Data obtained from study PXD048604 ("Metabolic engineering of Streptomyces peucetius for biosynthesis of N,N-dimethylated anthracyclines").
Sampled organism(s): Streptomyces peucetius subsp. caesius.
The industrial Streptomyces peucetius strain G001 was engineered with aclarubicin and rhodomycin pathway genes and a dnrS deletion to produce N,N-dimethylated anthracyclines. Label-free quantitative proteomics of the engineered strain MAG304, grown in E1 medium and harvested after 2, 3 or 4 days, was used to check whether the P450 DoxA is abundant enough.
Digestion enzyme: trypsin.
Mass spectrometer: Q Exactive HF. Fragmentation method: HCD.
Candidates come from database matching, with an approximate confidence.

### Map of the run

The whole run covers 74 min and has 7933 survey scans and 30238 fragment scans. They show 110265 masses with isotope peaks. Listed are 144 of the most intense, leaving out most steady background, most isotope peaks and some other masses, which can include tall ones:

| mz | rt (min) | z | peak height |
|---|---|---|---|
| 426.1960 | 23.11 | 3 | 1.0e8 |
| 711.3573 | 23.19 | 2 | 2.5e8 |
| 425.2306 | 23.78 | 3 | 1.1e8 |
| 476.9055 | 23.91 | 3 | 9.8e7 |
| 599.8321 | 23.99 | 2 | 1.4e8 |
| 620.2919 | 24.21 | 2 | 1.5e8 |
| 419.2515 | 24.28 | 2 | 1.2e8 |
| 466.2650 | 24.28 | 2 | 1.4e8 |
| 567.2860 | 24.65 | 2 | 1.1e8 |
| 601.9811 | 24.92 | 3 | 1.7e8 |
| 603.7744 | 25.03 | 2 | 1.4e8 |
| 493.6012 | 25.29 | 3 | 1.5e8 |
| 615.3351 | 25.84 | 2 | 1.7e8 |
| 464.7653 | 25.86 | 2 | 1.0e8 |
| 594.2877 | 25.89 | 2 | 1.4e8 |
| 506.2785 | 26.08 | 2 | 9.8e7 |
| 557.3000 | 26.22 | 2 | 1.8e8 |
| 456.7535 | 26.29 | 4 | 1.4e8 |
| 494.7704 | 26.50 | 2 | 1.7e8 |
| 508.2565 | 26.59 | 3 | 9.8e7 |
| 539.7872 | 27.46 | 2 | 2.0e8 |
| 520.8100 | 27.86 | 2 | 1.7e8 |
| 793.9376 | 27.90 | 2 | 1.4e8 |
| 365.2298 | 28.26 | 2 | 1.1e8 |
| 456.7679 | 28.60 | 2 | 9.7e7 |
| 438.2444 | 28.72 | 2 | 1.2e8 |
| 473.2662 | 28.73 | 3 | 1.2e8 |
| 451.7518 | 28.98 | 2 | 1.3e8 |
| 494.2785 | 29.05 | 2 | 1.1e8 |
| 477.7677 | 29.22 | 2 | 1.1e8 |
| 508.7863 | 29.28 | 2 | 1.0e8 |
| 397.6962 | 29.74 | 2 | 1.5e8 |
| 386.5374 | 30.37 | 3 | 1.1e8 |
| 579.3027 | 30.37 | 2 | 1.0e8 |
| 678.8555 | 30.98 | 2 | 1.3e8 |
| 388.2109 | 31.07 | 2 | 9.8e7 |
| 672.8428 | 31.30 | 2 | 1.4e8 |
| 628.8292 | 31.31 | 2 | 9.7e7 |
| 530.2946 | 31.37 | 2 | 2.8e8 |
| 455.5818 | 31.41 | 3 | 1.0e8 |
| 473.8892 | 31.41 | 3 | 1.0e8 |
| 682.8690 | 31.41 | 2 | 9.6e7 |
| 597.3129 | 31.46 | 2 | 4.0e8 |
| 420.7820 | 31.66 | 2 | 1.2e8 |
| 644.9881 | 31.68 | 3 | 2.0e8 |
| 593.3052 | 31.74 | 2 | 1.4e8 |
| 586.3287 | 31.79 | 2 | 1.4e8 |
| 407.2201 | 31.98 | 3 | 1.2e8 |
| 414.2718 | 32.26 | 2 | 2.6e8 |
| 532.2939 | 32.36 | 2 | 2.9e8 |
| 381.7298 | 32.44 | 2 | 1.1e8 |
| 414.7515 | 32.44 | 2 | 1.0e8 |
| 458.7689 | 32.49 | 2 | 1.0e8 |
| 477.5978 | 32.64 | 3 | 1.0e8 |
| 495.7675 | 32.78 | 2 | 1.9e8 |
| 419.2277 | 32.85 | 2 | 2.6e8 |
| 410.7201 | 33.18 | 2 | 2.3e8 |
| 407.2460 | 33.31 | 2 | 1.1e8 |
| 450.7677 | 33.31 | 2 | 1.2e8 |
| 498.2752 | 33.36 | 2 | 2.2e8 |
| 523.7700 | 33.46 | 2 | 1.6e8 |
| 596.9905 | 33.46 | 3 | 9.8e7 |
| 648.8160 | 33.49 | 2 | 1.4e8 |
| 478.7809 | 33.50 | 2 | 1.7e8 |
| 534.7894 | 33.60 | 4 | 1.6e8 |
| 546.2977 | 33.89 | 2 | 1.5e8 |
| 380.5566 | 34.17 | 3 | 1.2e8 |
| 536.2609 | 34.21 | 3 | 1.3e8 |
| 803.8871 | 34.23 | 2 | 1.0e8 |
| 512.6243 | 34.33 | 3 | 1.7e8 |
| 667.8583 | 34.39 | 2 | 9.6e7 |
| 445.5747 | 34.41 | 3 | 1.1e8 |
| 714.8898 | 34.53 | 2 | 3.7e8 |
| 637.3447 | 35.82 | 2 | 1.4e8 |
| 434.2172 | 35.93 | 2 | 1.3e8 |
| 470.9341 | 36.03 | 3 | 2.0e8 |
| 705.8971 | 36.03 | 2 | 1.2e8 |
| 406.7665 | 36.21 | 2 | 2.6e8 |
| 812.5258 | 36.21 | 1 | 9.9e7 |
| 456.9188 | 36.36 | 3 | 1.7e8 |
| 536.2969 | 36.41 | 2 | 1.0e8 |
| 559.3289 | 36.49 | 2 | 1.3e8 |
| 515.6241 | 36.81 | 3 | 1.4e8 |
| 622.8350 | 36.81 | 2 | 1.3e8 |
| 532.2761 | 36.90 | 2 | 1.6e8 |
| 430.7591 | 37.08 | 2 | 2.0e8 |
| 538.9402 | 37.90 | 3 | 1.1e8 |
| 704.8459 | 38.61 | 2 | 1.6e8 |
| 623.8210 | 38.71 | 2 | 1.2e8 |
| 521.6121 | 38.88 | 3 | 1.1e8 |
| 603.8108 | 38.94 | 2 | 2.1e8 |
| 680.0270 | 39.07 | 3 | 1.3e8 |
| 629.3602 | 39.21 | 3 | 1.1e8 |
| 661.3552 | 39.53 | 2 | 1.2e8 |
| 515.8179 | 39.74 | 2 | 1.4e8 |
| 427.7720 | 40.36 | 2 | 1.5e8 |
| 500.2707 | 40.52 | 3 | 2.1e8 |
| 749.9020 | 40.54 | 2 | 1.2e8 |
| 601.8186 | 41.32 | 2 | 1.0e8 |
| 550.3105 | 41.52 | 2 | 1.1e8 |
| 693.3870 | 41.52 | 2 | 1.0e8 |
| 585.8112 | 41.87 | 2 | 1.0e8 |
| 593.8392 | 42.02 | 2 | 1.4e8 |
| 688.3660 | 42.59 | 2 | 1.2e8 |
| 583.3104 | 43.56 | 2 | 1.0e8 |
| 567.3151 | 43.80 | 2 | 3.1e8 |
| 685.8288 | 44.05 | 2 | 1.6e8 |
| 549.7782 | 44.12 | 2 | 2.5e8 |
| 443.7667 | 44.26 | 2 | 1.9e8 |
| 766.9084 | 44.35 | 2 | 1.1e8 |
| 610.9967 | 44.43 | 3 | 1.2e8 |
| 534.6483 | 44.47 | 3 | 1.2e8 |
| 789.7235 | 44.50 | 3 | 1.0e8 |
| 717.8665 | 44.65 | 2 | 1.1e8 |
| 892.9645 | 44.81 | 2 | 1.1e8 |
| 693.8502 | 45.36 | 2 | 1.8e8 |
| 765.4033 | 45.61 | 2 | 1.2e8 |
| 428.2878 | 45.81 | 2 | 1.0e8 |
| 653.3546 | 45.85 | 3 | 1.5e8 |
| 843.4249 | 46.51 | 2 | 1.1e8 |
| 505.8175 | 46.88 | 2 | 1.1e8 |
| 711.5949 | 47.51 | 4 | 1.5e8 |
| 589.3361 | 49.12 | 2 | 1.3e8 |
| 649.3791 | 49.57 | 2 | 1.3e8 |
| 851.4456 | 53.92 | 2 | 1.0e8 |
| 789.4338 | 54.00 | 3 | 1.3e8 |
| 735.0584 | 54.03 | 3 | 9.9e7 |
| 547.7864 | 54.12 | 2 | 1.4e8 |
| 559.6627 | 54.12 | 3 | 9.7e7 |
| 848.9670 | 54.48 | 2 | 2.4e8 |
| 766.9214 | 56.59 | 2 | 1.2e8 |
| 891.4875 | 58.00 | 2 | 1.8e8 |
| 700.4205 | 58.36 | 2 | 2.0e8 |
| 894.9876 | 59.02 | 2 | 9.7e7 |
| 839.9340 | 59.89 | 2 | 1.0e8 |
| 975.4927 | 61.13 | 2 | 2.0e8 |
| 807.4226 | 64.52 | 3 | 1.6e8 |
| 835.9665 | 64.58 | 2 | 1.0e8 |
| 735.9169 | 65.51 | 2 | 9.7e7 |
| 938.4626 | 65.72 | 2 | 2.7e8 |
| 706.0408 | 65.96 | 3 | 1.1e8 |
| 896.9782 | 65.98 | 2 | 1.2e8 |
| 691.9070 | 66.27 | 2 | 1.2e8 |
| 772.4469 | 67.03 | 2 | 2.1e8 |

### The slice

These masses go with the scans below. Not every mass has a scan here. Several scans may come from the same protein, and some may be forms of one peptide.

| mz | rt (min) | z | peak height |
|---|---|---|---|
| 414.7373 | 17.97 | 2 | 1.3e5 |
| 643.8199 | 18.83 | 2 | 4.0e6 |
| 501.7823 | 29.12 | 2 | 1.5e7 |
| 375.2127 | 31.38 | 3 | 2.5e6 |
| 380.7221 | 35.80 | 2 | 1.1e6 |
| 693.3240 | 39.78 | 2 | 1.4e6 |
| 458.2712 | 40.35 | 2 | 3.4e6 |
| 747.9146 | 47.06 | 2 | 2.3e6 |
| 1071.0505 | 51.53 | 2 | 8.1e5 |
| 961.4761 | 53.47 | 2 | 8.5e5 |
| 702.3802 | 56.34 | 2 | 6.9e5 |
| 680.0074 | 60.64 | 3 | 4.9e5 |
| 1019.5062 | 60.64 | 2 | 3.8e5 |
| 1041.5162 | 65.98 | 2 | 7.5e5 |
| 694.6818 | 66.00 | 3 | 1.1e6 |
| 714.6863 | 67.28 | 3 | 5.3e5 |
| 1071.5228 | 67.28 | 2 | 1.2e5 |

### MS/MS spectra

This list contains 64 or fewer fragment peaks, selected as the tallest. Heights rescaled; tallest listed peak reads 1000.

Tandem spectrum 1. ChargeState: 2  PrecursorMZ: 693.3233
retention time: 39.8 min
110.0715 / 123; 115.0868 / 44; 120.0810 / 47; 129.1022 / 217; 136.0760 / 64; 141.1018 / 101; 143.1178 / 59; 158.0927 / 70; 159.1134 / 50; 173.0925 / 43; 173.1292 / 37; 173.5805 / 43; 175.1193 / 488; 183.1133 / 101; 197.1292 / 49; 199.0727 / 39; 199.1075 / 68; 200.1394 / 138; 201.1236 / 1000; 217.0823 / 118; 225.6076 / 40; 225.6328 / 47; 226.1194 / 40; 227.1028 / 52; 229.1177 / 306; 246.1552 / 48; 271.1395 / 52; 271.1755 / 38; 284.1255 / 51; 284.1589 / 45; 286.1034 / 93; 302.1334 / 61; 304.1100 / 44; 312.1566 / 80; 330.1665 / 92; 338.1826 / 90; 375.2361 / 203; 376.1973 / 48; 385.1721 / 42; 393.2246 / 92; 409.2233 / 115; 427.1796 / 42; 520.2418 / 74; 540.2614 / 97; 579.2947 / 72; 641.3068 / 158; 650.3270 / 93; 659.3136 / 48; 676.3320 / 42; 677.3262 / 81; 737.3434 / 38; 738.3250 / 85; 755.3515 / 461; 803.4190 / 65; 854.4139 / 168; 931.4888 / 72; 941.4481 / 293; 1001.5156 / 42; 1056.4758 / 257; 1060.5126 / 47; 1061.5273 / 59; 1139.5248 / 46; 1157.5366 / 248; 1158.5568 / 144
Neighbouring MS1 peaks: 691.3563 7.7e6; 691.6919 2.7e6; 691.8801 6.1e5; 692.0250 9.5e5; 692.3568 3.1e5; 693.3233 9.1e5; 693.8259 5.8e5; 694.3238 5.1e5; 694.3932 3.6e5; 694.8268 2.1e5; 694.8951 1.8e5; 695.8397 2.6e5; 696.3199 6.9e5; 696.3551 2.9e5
Assignment: DLTDSVNTMAYR
P(correct): 99%
Runners-up: n/a
Source protein: histidine kinase (OGH68_27195, A0ABY6IFS0)
Interpreted peaks:
* 201.1236 = a2
* 175.1193 = y1
* 755.3515 = y6
* 229.1177 = b2
* 941.4481 = y8
* 1056.4758 = y9
* 1157.5366 = y10
* 854.4139 = y7
* 641.3068 = y5
* 217.0823 = internal TD
* 409.2233 = y3
* 540.2614 = y4
* 330.1665 = b3
* 338.1826 = y2
* 738.3250 = y6-NH3
* 312.1566 = b3-H2O
* 158.0927 = y1-NH3
* 136.0760 = Y immonium
* 302.1334 = internal DSV
* 284.1255 = internal DSV-H2O
* 1139.5248 = y10-H2O
* 427.1796 = b4-H2O
* 199.0727 = internal TD-H2O
* 737.3434 = y6-H2O

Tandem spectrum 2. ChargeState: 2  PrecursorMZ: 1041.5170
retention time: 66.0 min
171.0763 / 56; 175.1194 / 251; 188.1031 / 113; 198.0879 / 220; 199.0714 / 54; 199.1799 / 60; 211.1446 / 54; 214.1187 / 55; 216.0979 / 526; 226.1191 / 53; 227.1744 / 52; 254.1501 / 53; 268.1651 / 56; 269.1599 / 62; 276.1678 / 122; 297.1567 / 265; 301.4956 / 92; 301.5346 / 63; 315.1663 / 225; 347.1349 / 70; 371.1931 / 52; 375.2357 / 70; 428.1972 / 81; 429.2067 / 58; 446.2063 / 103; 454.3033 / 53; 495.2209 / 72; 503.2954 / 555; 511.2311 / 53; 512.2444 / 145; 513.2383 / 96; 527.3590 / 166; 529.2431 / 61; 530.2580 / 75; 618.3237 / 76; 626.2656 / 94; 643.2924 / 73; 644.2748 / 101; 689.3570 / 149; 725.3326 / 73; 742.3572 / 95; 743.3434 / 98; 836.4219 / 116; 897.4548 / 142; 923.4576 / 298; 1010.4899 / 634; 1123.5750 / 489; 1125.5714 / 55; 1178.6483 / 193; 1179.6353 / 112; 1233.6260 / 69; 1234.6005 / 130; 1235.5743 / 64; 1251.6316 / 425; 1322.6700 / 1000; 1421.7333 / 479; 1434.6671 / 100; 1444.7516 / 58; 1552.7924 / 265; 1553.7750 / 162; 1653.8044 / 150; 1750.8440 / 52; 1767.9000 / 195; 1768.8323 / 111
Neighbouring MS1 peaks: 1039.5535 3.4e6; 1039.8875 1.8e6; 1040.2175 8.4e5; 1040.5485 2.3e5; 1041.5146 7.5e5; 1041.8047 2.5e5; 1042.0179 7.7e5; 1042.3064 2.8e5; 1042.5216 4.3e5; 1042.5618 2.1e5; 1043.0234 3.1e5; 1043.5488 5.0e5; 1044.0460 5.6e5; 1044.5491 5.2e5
Assignment: NTVNTMVAQLSSFADQVTR
P(correct): 99%
Runners-up: n/a
Source protein: histidine kinase (OGH68_27195, A0ABY6IFS0)
Interpreted peaks:
* 1322.6700 = y12
* 1010.4899 = y9
* 503.2954 = y4
* 216.0979 = b2
* 1123.5750 = y10
* 1421.7333 = y13
* 1251.6316 = y11
* 923.4576 = y8
* 1552.7924 = y14
* 297.1567 = b3-H2O
* 175.1194 = y1
* 315.1663 = b3
* 198.0879 = b2-H2O
* 689.3570 = y6
* 512.2444 = b5-H2O
* 1234.6005 = y11-NH3
* 276.1678 = y2
* 836.4219 = y7
* 188.1031 = a2
* 446.2063 = internal VNTM
* 644.2748 = b6-NH3
* 743.3434 = b7-NH3
* 742.3572 = b7-H2O
* 618.3237 = y5
* 530.2580 = b5
* 643.2924 = b6-H2O
* 375.2357 = y3
* 1233.6260 = y11-H2O
* 429.2067 = b4
* 214.1187 = internal VN
* 199.0714 = b2-NH3
* 1750.8440 = y16-NH3

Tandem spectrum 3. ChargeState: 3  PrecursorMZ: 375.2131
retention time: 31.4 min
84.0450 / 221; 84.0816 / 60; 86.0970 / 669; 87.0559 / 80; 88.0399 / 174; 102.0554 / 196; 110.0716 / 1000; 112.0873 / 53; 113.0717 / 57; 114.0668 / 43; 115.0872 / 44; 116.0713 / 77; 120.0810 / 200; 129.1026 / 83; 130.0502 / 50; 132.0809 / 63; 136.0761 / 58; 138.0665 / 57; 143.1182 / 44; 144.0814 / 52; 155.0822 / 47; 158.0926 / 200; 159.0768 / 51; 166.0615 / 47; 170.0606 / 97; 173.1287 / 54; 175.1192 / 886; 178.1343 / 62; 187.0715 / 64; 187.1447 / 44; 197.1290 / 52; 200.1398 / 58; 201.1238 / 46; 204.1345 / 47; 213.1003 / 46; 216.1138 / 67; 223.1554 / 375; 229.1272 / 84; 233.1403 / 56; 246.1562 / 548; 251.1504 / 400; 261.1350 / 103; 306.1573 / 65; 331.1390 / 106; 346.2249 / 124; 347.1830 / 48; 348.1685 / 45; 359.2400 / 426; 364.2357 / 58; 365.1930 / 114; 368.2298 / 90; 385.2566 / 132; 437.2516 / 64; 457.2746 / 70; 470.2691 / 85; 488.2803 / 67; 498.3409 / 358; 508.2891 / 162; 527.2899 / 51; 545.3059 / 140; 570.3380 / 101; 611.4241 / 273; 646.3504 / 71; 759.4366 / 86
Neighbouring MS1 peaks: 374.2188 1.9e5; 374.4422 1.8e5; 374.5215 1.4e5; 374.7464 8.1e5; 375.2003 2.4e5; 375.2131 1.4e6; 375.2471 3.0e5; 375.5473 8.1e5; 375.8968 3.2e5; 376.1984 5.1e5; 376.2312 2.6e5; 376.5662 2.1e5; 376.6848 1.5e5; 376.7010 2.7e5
Assignment: NLHLTGEIAR
P(correct): 50%
Runners-up: NLHLTGELAR (50%)
The sequence fits with Ile and with Leu.
Source protein: histidine kinase (OGH68_27195, A0ABY6IFS0)
Interpreted peaks, assuming the first:
* 110.0716 = H immonium
* 175.1192 = y1
* 86.0970 = L/I immonium
* 246.1562 = y2
* 359.2400 = y3
* 251.1504 = internal LH
* 223.1554 = internal LH-CO
* 84.0450 = E-H2O immonium
* 158.0926 = y1-NH3
* 102.0554 = E immonium
* 545.3059 = y5
* 365.1930 = b3
* 759.4366 = y7
* 470.2691 = y4-H2O
* 229.1272 = y2-NH3
* 87.0559 = a1
* 646.3504 = y6
* 488.2803 = y4
* 187.0715 = internal GE
* 364.2357 = internal LHL
* 200.1398 = a2
* 112.0873 = R-NH3 immonium
* 159.0768 = internal TG
* 527.2899 = y5-H2O
* 347.1830 = b3-H2O
* 348.1685 = b3-NH3

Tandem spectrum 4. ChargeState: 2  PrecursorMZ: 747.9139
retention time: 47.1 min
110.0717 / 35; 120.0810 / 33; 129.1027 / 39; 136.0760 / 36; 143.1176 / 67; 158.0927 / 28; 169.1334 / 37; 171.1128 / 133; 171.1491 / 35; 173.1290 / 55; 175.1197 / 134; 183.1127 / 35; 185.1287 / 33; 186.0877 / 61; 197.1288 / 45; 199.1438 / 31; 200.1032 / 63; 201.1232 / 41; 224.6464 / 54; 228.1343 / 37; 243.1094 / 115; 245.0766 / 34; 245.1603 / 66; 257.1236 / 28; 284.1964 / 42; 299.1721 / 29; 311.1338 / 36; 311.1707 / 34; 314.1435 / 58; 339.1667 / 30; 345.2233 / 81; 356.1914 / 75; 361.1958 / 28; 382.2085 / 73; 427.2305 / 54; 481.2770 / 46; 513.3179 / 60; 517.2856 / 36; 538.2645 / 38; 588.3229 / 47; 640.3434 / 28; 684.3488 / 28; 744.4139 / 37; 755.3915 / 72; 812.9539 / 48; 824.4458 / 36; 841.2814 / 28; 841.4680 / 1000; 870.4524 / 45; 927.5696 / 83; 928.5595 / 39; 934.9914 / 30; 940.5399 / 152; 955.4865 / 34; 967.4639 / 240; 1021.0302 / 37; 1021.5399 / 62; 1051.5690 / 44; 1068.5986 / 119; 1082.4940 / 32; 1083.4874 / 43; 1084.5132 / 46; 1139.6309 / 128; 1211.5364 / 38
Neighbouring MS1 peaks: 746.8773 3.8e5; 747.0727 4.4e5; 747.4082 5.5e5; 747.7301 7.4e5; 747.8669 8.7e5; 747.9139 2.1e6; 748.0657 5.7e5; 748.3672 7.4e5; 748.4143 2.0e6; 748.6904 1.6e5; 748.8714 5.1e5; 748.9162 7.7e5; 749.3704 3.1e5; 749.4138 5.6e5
Assignment: LGGQAQVPGVAGVWR
P(correct): 99%
Runners-up: n/a
Source protein: histidine kinase (OGH68_27195, A0ABY6IFS0)
Interpreted peaks:
* 841.4680 = y8
* 940.5399 = y9
* 175.1197 = y1
* 171.1128 = b2
* 1139.6309 = y11
* 1068.5986 = y10
* 243.1094 = internal GGQ
* 356.1914 = b4
* 382.2085 = internal QVPG
* 143.1176 = a2
* 200.1032 = internal QA
* 186.0877 = internal GQ
* 314.1435 = internal GGQA
* 427.2305 = b5
* 588.3229 = y5
* 481.2770 = internal PGVAGV
* 197.1288 = internal VP
* 1051.5690 = y10-NH3
* 538.2645 = b6-NH3
* 744.4139 = y7
* 228.1343 = b3
* 169.1334 = internal VP-CO
* 517.2856 = y4
* 824.4458 = y8-NH3
* 339.1667 = b4-NH3
* 299.1721 = internal AQV
* 361.1958 = y2
* 257.1236 = internal GQA
* 158.0927 = y1-NH3

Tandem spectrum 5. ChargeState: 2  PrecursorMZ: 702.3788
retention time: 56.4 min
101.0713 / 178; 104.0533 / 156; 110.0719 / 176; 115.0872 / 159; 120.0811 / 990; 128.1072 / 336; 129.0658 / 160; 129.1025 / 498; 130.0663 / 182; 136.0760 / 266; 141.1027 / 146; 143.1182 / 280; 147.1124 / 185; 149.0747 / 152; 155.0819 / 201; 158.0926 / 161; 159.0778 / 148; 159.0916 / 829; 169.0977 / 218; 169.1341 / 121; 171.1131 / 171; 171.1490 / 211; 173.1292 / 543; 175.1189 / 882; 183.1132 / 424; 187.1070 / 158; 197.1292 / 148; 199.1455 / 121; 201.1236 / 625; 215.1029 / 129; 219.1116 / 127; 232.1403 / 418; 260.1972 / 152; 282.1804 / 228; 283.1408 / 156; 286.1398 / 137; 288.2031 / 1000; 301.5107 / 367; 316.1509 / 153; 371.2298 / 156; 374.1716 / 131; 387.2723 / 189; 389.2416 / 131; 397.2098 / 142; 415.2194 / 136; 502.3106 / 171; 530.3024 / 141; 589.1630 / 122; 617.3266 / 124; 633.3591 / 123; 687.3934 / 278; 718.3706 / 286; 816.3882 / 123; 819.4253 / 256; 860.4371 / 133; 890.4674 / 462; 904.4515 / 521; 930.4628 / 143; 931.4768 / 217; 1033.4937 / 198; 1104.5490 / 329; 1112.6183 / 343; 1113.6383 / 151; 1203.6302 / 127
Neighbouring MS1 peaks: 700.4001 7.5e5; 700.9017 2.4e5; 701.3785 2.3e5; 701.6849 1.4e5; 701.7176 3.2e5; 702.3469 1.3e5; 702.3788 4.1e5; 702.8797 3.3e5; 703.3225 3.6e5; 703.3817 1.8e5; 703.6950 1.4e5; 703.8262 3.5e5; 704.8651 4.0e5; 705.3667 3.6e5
Assignment: VTVDVAGEMLELK
P(correct): 99%
Runners-up: n/a
Source protein: histidine kinase (OGH68_27195, A0ABY6IFS0)
Interpreted peaks:
* 201.1236 = b2
* 173.1292 = a2
* 129.1025 = y1-H2O
* 890.4674 = y8
* 183.1132 = b2-H2O
* 1104.5490 = y10
* 819.4253 = y7
* 282.1804 = b3-H2O
* 147.1124 = y1
* 371.2298 = y3-H2O
* 104.0533 = M immonium
* 316.1509 = internal TVD
* 260.1972 = y2
* 397.2098 = b4-H2O
* 286.1398 = internal DVA
* 415.2194 = b4
* 389.2416 = y3
* 374.1716 = internal EML
* 1203.6302 = y11
* 633.3591 = y5
Likely also present: ADWEWTDDVLR, 2+, precursor 703.32. Ions: y1 175.1189, y2 288.2031, y3 387.2723, y5 617.3266, y6 718.3706, y7 904.4515, y8 1033.4937

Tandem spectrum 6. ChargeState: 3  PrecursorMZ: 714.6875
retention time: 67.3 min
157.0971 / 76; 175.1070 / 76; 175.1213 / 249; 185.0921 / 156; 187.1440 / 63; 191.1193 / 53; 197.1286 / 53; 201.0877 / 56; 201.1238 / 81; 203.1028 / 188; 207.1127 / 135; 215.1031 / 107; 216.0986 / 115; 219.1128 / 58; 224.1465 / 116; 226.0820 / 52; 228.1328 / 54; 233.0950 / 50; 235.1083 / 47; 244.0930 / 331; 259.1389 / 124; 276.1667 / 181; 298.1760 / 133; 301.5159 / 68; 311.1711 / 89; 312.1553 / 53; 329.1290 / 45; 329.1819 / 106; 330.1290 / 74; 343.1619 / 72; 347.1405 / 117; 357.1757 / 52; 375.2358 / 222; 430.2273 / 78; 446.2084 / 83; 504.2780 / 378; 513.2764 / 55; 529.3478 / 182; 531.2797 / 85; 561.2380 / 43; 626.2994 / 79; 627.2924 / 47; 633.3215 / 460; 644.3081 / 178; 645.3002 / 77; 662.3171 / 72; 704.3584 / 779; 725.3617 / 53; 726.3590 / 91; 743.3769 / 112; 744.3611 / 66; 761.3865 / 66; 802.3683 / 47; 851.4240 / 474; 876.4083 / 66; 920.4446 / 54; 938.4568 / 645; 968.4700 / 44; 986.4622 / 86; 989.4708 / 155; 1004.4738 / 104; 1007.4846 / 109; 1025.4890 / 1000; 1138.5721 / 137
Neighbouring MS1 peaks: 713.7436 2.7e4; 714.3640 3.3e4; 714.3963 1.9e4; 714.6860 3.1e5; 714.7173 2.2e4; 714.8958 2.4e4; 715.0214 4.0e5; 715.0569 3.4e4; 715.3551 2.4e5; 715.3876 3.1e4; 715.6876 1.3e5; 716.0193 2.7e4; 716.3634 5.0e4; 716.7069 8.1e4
Assignment: TTINTMVDQLSSFAEEVTR
P(correct): 99%
Runners-up: n/a
Source protein: histidine kinase (OGH68_27195, A0ABY6IFS0)
Interpreted peaks:
* 1025.4890 = y9
* 704.3584 = y6
* 938.4568 = y8
* 851.4240 = y7
* 633.3215 = y5
* 504.2780 = y4
* 244.0930 = internal DQ
* 175.1213 = y1
* 375.2358 = y3
* 203.1028 = b2
* 276.1667 = y2
* 644.3081 = b6-H2O
* 185.0921 = b2-H2O
* 1138.5721 = y10
* 207.1127 = internal SF-CO
* 298.1760 = b3-H2O
* 259.1389 = y2-NH3
* 347.1405 = internal NTM
* 216.0986 = internal NT
* 743.3769 = b7-H2O
* 1007.4846 = y9-H2O
* 215.1031 = internal VD
* 329.1819 = internal TIN
* 1004.4738 = b9
* 311.1711 = internal TIN-H2O
* 986.4622 = b9-H2O
* 531.2797 = b5
* 446.2084 = internal NTMV
* 201.1238 = internal LS
* 430.2273 = b4
* 175.1070 = a2
* 330.1290 = internal AEE
* 662.3171 = b6
* 343.1619 = internal VDQ
* 876.4083 = b8
* 744.3611 = b7-NH3
* 761.3865 = b7
* 219.1128 = internal FA
* 201.0877 = internal AE
* 228.1328 = internal IN
* 920.4446 = y8-H2O
* 191.1193 = internal FA-CO
* 357.1757 = internal DQL
* 233.0950 = internal TM
* 235.1083 = internal SF
* 329.1290 = internal NTM-H2O

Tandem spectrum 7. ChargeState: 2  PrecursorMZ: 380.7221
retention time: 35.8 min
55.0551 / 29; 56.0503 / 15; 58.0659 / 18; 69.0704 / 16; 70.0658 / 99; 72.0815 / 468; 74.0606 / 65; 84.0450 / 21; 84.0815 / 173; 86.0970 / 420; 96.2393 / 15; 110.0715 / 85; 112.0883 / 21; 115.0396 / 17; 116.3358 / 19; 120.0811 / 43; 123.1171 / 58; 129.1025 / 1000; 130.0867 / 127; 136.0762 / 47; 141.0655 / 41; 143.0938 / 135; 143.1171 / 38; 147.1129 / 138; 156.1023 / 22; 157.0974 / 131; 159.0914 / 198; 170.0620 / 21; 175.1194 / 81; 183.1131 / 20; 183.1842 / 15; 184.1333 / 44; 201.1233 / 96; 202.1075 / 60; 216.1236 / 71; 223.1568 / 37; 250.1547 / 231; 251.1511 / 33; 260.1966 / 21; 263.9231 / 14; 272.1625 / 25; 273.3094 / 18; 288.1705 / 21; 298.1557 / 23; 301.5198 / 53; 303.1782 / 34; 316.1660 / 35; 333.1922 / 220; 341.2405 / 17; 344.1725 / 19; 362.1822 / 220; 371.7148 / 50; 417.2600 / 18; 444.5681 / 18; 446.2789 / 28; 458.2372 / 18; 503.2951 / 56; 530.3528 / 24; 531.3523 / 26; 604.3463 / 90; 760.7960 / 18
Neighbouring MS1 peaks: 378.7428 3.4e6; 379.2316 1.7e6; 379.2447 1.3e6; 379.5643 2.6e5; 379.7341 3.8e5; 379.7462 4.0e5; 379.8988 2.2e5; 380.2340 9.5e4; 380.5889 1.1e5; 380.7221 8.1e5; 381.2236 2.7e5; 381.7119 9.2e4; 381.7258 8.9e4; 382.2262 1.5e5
Assignment: GVTGIWK
P(correct): 85%
Runners-up: another sequence or form (15%)
Source protein: histidine kinase (OGH68_27195, A0ABY6IFS0)
Interpreted peaks:
* 129.1025 = a2
* 72.0815 = V immonium
* 86.0970 = L/I immonium
* 333.1922 = y2
* 159.0914 = W immonium
* 84.0815 = K-NH3 immonium
* 147.1129 = y1
* 157.0974 = b2
* 130.0867 = y1-NH3
* 201.1233 = internal VT
* 604.3463 = y5
* 74.0606 = T immonium
* 503.2951 = y4
* 371.7148 = p-H2O++
* 316.1660 = y2-NH3
* 446.2789 = y3
* 272.1625 = internal TGI
* 183.1131 = internal VT-H2O
* 458.2372 = internal TGIW

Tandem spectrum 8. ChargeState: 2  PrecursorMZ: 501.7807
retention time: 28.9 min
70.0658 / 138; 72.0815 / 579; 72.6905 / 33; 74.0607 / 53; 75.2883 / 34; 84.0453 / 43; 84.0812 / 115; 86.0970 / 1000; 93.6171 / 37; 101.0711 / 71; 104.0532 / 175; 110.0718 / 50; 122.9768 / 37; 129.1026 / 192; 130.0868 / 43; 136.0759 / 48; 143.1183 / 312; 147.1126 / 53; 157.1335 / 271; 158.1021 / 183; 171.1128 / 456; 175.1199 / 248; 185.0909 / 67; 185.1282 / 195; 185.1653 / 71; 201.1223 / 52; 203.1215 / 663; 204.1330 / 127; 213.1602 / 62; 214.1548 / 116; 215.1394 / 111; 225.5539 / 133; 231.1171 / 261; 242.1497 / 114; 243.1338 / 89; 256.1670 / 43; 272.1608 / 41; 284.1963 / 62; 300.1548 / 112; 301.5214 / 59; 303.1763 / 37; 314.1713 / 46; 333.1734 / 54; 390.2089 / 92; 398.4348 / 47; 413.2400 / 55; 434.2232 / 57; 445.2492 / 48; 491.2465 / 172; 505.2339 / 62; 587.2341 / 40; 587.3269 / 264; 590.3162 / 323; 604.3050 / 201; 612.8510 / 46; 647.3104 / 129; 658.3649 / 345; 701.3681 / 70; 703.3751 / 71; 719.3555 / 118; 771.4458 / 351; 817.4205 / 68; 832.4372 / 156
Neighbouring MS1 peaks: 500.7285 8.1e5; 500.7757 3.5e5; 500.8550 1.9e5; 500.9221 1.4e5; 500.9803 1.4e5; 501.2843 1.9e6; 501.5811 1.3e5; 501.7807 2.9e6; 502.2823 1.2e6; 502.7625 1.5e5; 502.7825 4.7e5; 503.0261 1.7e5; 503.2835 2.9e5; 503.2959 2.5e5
Assignment: VALEVGTEGK
P(correct): 99%
Runners-up: n/a
Source protein: histidine kinase (OGH68_27195, A0ABY6IFS0)
Interpreted peaks:
* 86.0970 = L/I immonium
* 72.0815 = V immonium
* 171.1128 = b2
* 590.3162 = y6
* 143.1183 = a2
* 129.1026 = y1-H2O
* 491.2465 = y5
* 832.4372 = y8
* 204.1330 = y2
* 719.3555 = y7
* 84.0812 = K-NH3 immonium
* 284.1963 = b3
* 434.2232 = y4
* 413.2400 = b4
* 333.1734 = y3
* 147.1126 = y1
* 74.0607 = T immonium
* 314.1713 = internal ALE
* 130.0868 = y1-NH3
* 84.0453 = E-H2O immonium

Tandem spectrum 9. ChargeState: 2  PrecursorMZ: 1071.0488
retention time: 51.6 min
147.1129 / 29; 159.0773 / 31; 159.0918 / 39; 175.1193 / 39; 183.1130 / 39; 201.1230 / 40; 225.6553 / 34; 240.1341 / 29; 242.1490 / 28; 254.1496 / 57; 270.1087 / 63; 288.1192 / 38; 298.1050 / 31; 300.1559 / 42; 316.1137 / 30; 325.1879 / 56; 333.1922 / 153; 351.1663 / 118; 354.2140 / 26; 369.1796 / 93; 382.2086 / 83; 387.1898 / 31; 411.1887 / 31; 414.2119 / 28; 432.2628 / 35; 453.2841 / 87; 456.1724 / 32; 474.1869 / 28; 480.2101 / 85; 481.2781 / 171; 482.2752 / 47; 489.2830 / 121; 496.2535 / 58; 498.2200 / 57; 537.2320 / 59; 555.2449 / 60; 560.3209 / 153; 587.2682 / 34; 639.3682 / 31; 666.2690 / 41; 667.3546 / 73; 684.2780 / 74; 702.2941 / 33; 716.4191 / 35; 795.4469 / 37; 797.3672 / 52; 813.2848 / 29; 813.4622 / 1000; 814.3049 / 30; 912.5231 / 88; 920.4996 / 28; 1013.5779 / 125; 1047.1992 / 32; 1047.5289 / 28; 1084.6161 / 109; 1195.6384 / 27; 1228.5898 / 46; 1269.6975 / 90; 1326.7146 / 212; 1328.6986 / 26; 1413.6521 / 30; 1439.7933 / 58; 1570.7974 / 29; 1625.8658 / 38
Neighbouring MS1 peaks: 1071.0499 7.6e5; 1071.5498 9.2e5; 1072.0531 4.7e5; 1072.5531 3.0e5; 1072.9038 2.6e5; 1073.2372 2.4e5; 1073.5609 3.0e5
Assignment: EVGTEGELGGQATVPGVAGVWK
P(correct): 99%
Runners-up: n/a
Source protein: histidine kinase (OGH68_27195, A0ABY6IFS0)
Interpreted peaks:
* 813.4622 = y8
* 1326.7146 = y14
* 481.2781 = internal PGVAGV
* 333.1922 = y2
* 560.3209 = y5
* 1013.5779 = y10
* 489.2830 = y4
* 1084.6161 = y11
* 369.1796 = b4-H2O
* 1269.6975 = y13
* 912.5231 = y9
* 382.2086 = internal PGVAG
* 684.2780 = b7-H2O
* 270.1087 = internal GTE-H2O
* 555.2449 = b6-H2O
* 1439.7933 = y15
* 254.1496 = internal VPG
* 498.2200 = b5-H2O
* 325.1879 = internal PGVA
* 797.3672 = b8-H2O
* 300.1559 = internal GEL
* 201.1230 = a2
* 159.0918 = W immonium
* 1625.8658 = y17
* 288.1192 = internal GTE
* 432.2628 = y3
* 702.2941 = b7
* 159.0773 = internal GT
* 298.1050 = internal EGE-H2O
* 387.1898 = b4
* 316.1137 = internal EGE
* 147.1129 = y1
* 414.2119 = internal AGVW
* 1195.6384 = y12-NH3

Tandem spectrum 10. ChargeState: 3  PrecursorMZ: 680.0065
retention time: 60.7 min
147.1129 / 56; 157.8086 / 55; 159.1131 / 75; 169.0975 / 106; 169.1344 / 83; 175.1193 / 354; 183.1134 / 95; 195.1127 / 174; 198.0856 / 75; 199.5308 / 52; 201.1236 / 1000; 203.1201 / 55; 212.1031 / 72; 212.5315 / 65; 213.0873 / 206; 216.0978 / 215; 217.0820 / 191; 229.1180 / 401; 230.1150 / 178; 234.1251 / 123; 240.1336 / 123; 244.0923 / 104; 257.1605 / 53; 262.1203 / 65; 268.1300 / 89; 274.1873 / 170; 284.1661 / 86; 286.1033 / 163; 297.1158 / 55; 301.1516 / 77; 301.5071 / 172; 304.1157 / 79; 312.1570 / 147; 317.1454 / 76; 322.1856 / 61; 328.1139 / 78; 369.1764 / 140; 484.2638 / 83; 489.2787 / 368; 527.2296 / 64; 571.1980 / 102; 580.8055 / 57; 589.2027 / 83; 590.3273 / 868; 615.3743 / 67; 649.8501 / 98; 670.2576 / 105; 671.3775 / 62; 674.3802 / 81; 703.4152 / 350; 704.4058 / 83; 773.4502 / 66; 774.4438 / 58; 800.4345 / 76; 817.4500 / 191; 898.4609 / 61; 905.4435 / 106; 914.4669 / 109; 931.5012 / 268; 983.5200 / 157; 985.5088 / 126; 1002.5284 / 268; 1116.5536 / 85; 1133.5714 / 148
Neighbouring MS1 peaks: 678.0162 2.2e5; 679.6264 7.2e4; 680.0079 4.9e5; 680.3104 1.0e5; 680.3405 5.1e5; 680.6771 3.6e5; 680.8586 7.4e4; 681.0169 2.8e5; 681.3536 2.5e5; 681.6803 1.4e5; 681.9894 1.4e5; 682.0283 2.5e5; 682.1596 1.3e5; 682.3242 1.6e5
Assignment: DLTQSVNFMANNLTSQVR
P(correct): 99%
Runners-up: n/a
Source protein: histidine kinase (OGH68_27195, A0ABY6IFS0)
Interpreted peaks:
* 201.1236 = a2
* 590.3273 = y5
* 229.1180 = b2
* 489.2787 = y4
* 175.1193 = y1
* 703.4152 = y6
* 1002.5284 = y9
* 931.5012 = y8
* 216.0978 = internal QS
* 817.4500 = y7
* 230.1150 = internal TQ
* 274.1873 = y2
* 1133.5714 = y10
* 312.1570 = b3-H2O
* 985.5088 = y9-NH3
* 234.1251 = internal NF-CO
* 914.4669 = y8-NH3
* 905.4435 = b8
* 1116.5536 = y10-NH3
* 301.1516 = internal SVN
* 800.4345 = y7-NH3
* 317.1454 = internal TQS
* 198.0856 = internal QS-H2O
* 212.1031 = internal TQ-H2O
* 262.1203 = internal NF
* 257.1605 = y2-NH3

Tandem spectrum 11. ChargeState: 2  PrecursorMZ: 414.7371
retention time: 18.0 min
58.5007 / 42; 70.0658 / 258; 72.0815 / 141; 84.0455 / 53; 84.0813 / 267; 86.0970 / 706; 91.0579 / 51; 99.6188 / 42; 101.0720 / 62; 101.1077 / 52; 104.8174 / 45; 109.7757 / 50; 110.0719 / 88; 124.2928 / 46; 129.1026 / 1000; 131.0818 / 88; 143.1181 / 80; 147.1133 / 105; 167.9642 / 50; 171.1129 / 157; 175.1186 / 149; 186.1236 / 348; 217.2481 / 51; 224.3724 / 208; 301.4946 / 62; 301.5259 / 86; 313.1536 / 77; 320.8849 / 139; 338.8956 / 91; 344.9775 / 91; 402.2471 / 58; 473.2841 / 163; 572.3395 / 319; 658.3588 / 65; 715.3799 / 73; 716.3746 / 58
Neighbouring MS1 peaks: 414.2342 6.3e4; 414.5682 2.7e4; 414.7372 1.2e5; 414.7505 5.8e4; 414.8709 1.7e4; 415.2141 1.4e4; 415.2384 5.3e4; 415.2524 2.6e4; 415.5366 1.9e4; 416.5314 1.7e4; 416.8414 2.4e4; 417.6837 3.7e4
Assignment: LGGQAQVR
P(correct): 98%
Runners-up: n/a
Source protein: histidine kinase (OGH68_27195, A0ABY6IFS0)
Interpreted peaks:
* 86.0970 = L/I immonium
* 473.2841 = y4
* 171.1129 = b2
* 175.1186 = y1
* 72.0815 = V immonium
* 143.1181 = a2
* 715.3799 = y7
* 658.3588 = y6
* 101.0720 = Q immonium
* 402.2471 = y3
* 84.0455 = Q-NH3 immonium

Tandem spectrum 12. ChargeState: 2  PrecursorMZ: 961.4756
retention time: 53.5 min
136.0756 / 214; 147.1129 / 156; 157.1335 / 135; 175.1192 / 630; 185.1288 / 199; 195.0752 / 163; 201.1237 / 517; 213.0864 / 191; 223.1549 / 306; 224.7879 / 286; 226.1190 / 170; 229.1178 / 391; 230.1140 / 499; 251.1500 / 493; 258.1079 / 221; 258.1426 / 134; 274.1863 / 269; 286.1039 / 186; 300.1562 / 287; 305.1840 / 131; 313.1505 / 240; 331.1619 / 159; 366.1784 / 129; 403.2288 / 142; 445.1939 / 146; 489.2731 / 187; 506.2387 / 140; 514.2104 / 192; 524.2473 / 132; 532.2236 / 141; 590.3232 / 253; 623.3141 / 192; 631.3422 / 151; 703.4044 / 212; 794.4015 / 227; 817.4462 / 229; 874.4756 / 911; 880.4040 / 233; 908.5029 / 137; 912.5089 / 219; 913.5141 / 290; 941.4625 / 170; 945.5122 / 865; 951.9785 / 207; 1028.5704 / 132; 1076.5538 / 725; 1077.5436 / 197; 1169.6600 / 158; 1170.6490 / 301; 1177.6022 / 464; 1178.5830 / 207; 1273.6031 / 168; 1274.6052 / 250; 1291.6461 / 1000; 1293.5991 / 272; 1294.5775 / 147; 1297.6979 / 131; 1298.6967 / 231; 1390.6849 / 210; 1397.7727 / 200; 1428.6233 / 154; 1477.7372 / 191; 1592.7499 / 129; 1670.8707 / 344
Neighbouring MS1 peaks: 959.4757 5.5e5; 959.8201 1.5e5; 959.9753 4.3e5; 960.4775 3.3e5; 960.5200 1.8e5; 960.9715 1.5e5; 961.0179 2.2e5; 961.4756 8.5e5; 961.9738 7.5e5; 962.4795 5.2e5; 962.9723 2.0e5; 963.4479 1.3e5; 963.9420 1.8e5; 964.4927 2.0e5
Assignment: DLTDSVNTMAGNLTSQVR
P(correct): 90%
Runners-up: n/a
Source protein: histidine kinase (OGH68_27195, A0ABY6IFS0)
Interpreted peaks:
* 1291.6461 = y12
* 874.4756 = y8
* 945.5122 = y9
* 1076.5538 = y10
* 175.1192 = y1
* 201.1237 = a2
* 1177.6022 = y11
* 229.1178 = b2
* 274.1863 = y2
* 590.3232 = y5
* 1274.6052 = y12-NH3
* 817.4462 = y7
* 703.4044 = y6
* 1390.6849 = y13
* 514.2104 = b5-H2O
* 1477.7372 = y14
* 489.2731 = y4
* 445.1939 = b4
* 532.2236 = b5
* 1592.7499 = y15

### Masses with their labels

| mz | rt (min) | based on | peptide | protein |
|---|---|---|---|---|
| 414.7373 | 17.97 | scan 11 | LGGQAQVR | histidine kinase (A0ABY6IFS0) |
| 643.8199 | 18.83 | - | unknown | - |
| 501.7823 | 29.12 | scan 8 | VALEVGTEGK | histidine kinase (A0ABY6IFS0) |
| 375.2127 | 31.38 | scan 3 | NLHLTGEIAR (I or L uncertain) | histidine kinase (A0ABY6IFS0) |
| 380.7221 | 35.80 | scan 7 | GVTGIWK | histidine kinase (A0ABY6IFS0) |
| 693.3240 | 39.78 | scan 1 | DLTDSVNTMAYR | histidine kinase (A0ABY6IFS0) |
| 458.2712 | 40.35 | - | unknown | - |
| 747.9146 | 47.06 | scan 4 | LGGQAQVPGVAGVWR | histidine kinase (A0ABY6IFS0) |
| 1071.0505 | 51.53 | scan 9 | EVGTEGELGGQATVPGVAGVWK | histidine kinase (A0ABY6IFS0) |
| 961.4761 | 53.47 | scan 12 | DLTDSVNTMAGNLTSQVR | histidine kinase (A0ABY6IFS0) |
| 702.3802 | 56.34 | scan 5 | VTVDVAGEMLELK | histidine kinase (A0ABY6IFS0) |
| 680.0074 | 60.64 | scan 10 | DLTQSVNFMANNLTSQVR | histidine kinase (A0ABY6IFS0) |
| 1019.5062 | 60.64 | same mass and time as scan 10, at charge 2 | DLTQSVNFMANNLTSQVR | histidine kinase (A0ABY6IFS0) |
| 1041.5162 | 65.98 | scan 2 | NTVNTMVAQLSSFADQVTR | histidine kinase (A0ABY6IFS0) |
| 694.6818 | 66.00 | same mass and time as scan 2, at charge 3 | NTVNTMVAQLSSFADQVTR | histidine kinase (A0ABY6IFS0) |
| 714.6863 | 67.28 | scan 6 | TTINTMVDQLSSFAEEVTR | histidine kinase (A0ABY6IFS0) |
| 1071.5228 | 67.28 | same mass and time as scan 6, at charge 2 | TTINTMVDQLSSFAEEVTR | histidine kinase (A0ABY6IFS0) |

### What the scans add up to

- Scans 1, 2, 3, 4, 5, 6, 7, 8, 9, 10, 11 and 12: 12 peptides of histidine kinase (OGH68_27195, A0ABY6IFS0). These scans cover residues 73-82, 189-206, 214-225, 284-323, 433-445, 538-556, 659-673, 766-783, 851-857 and 998-1016 of its 1820 residues.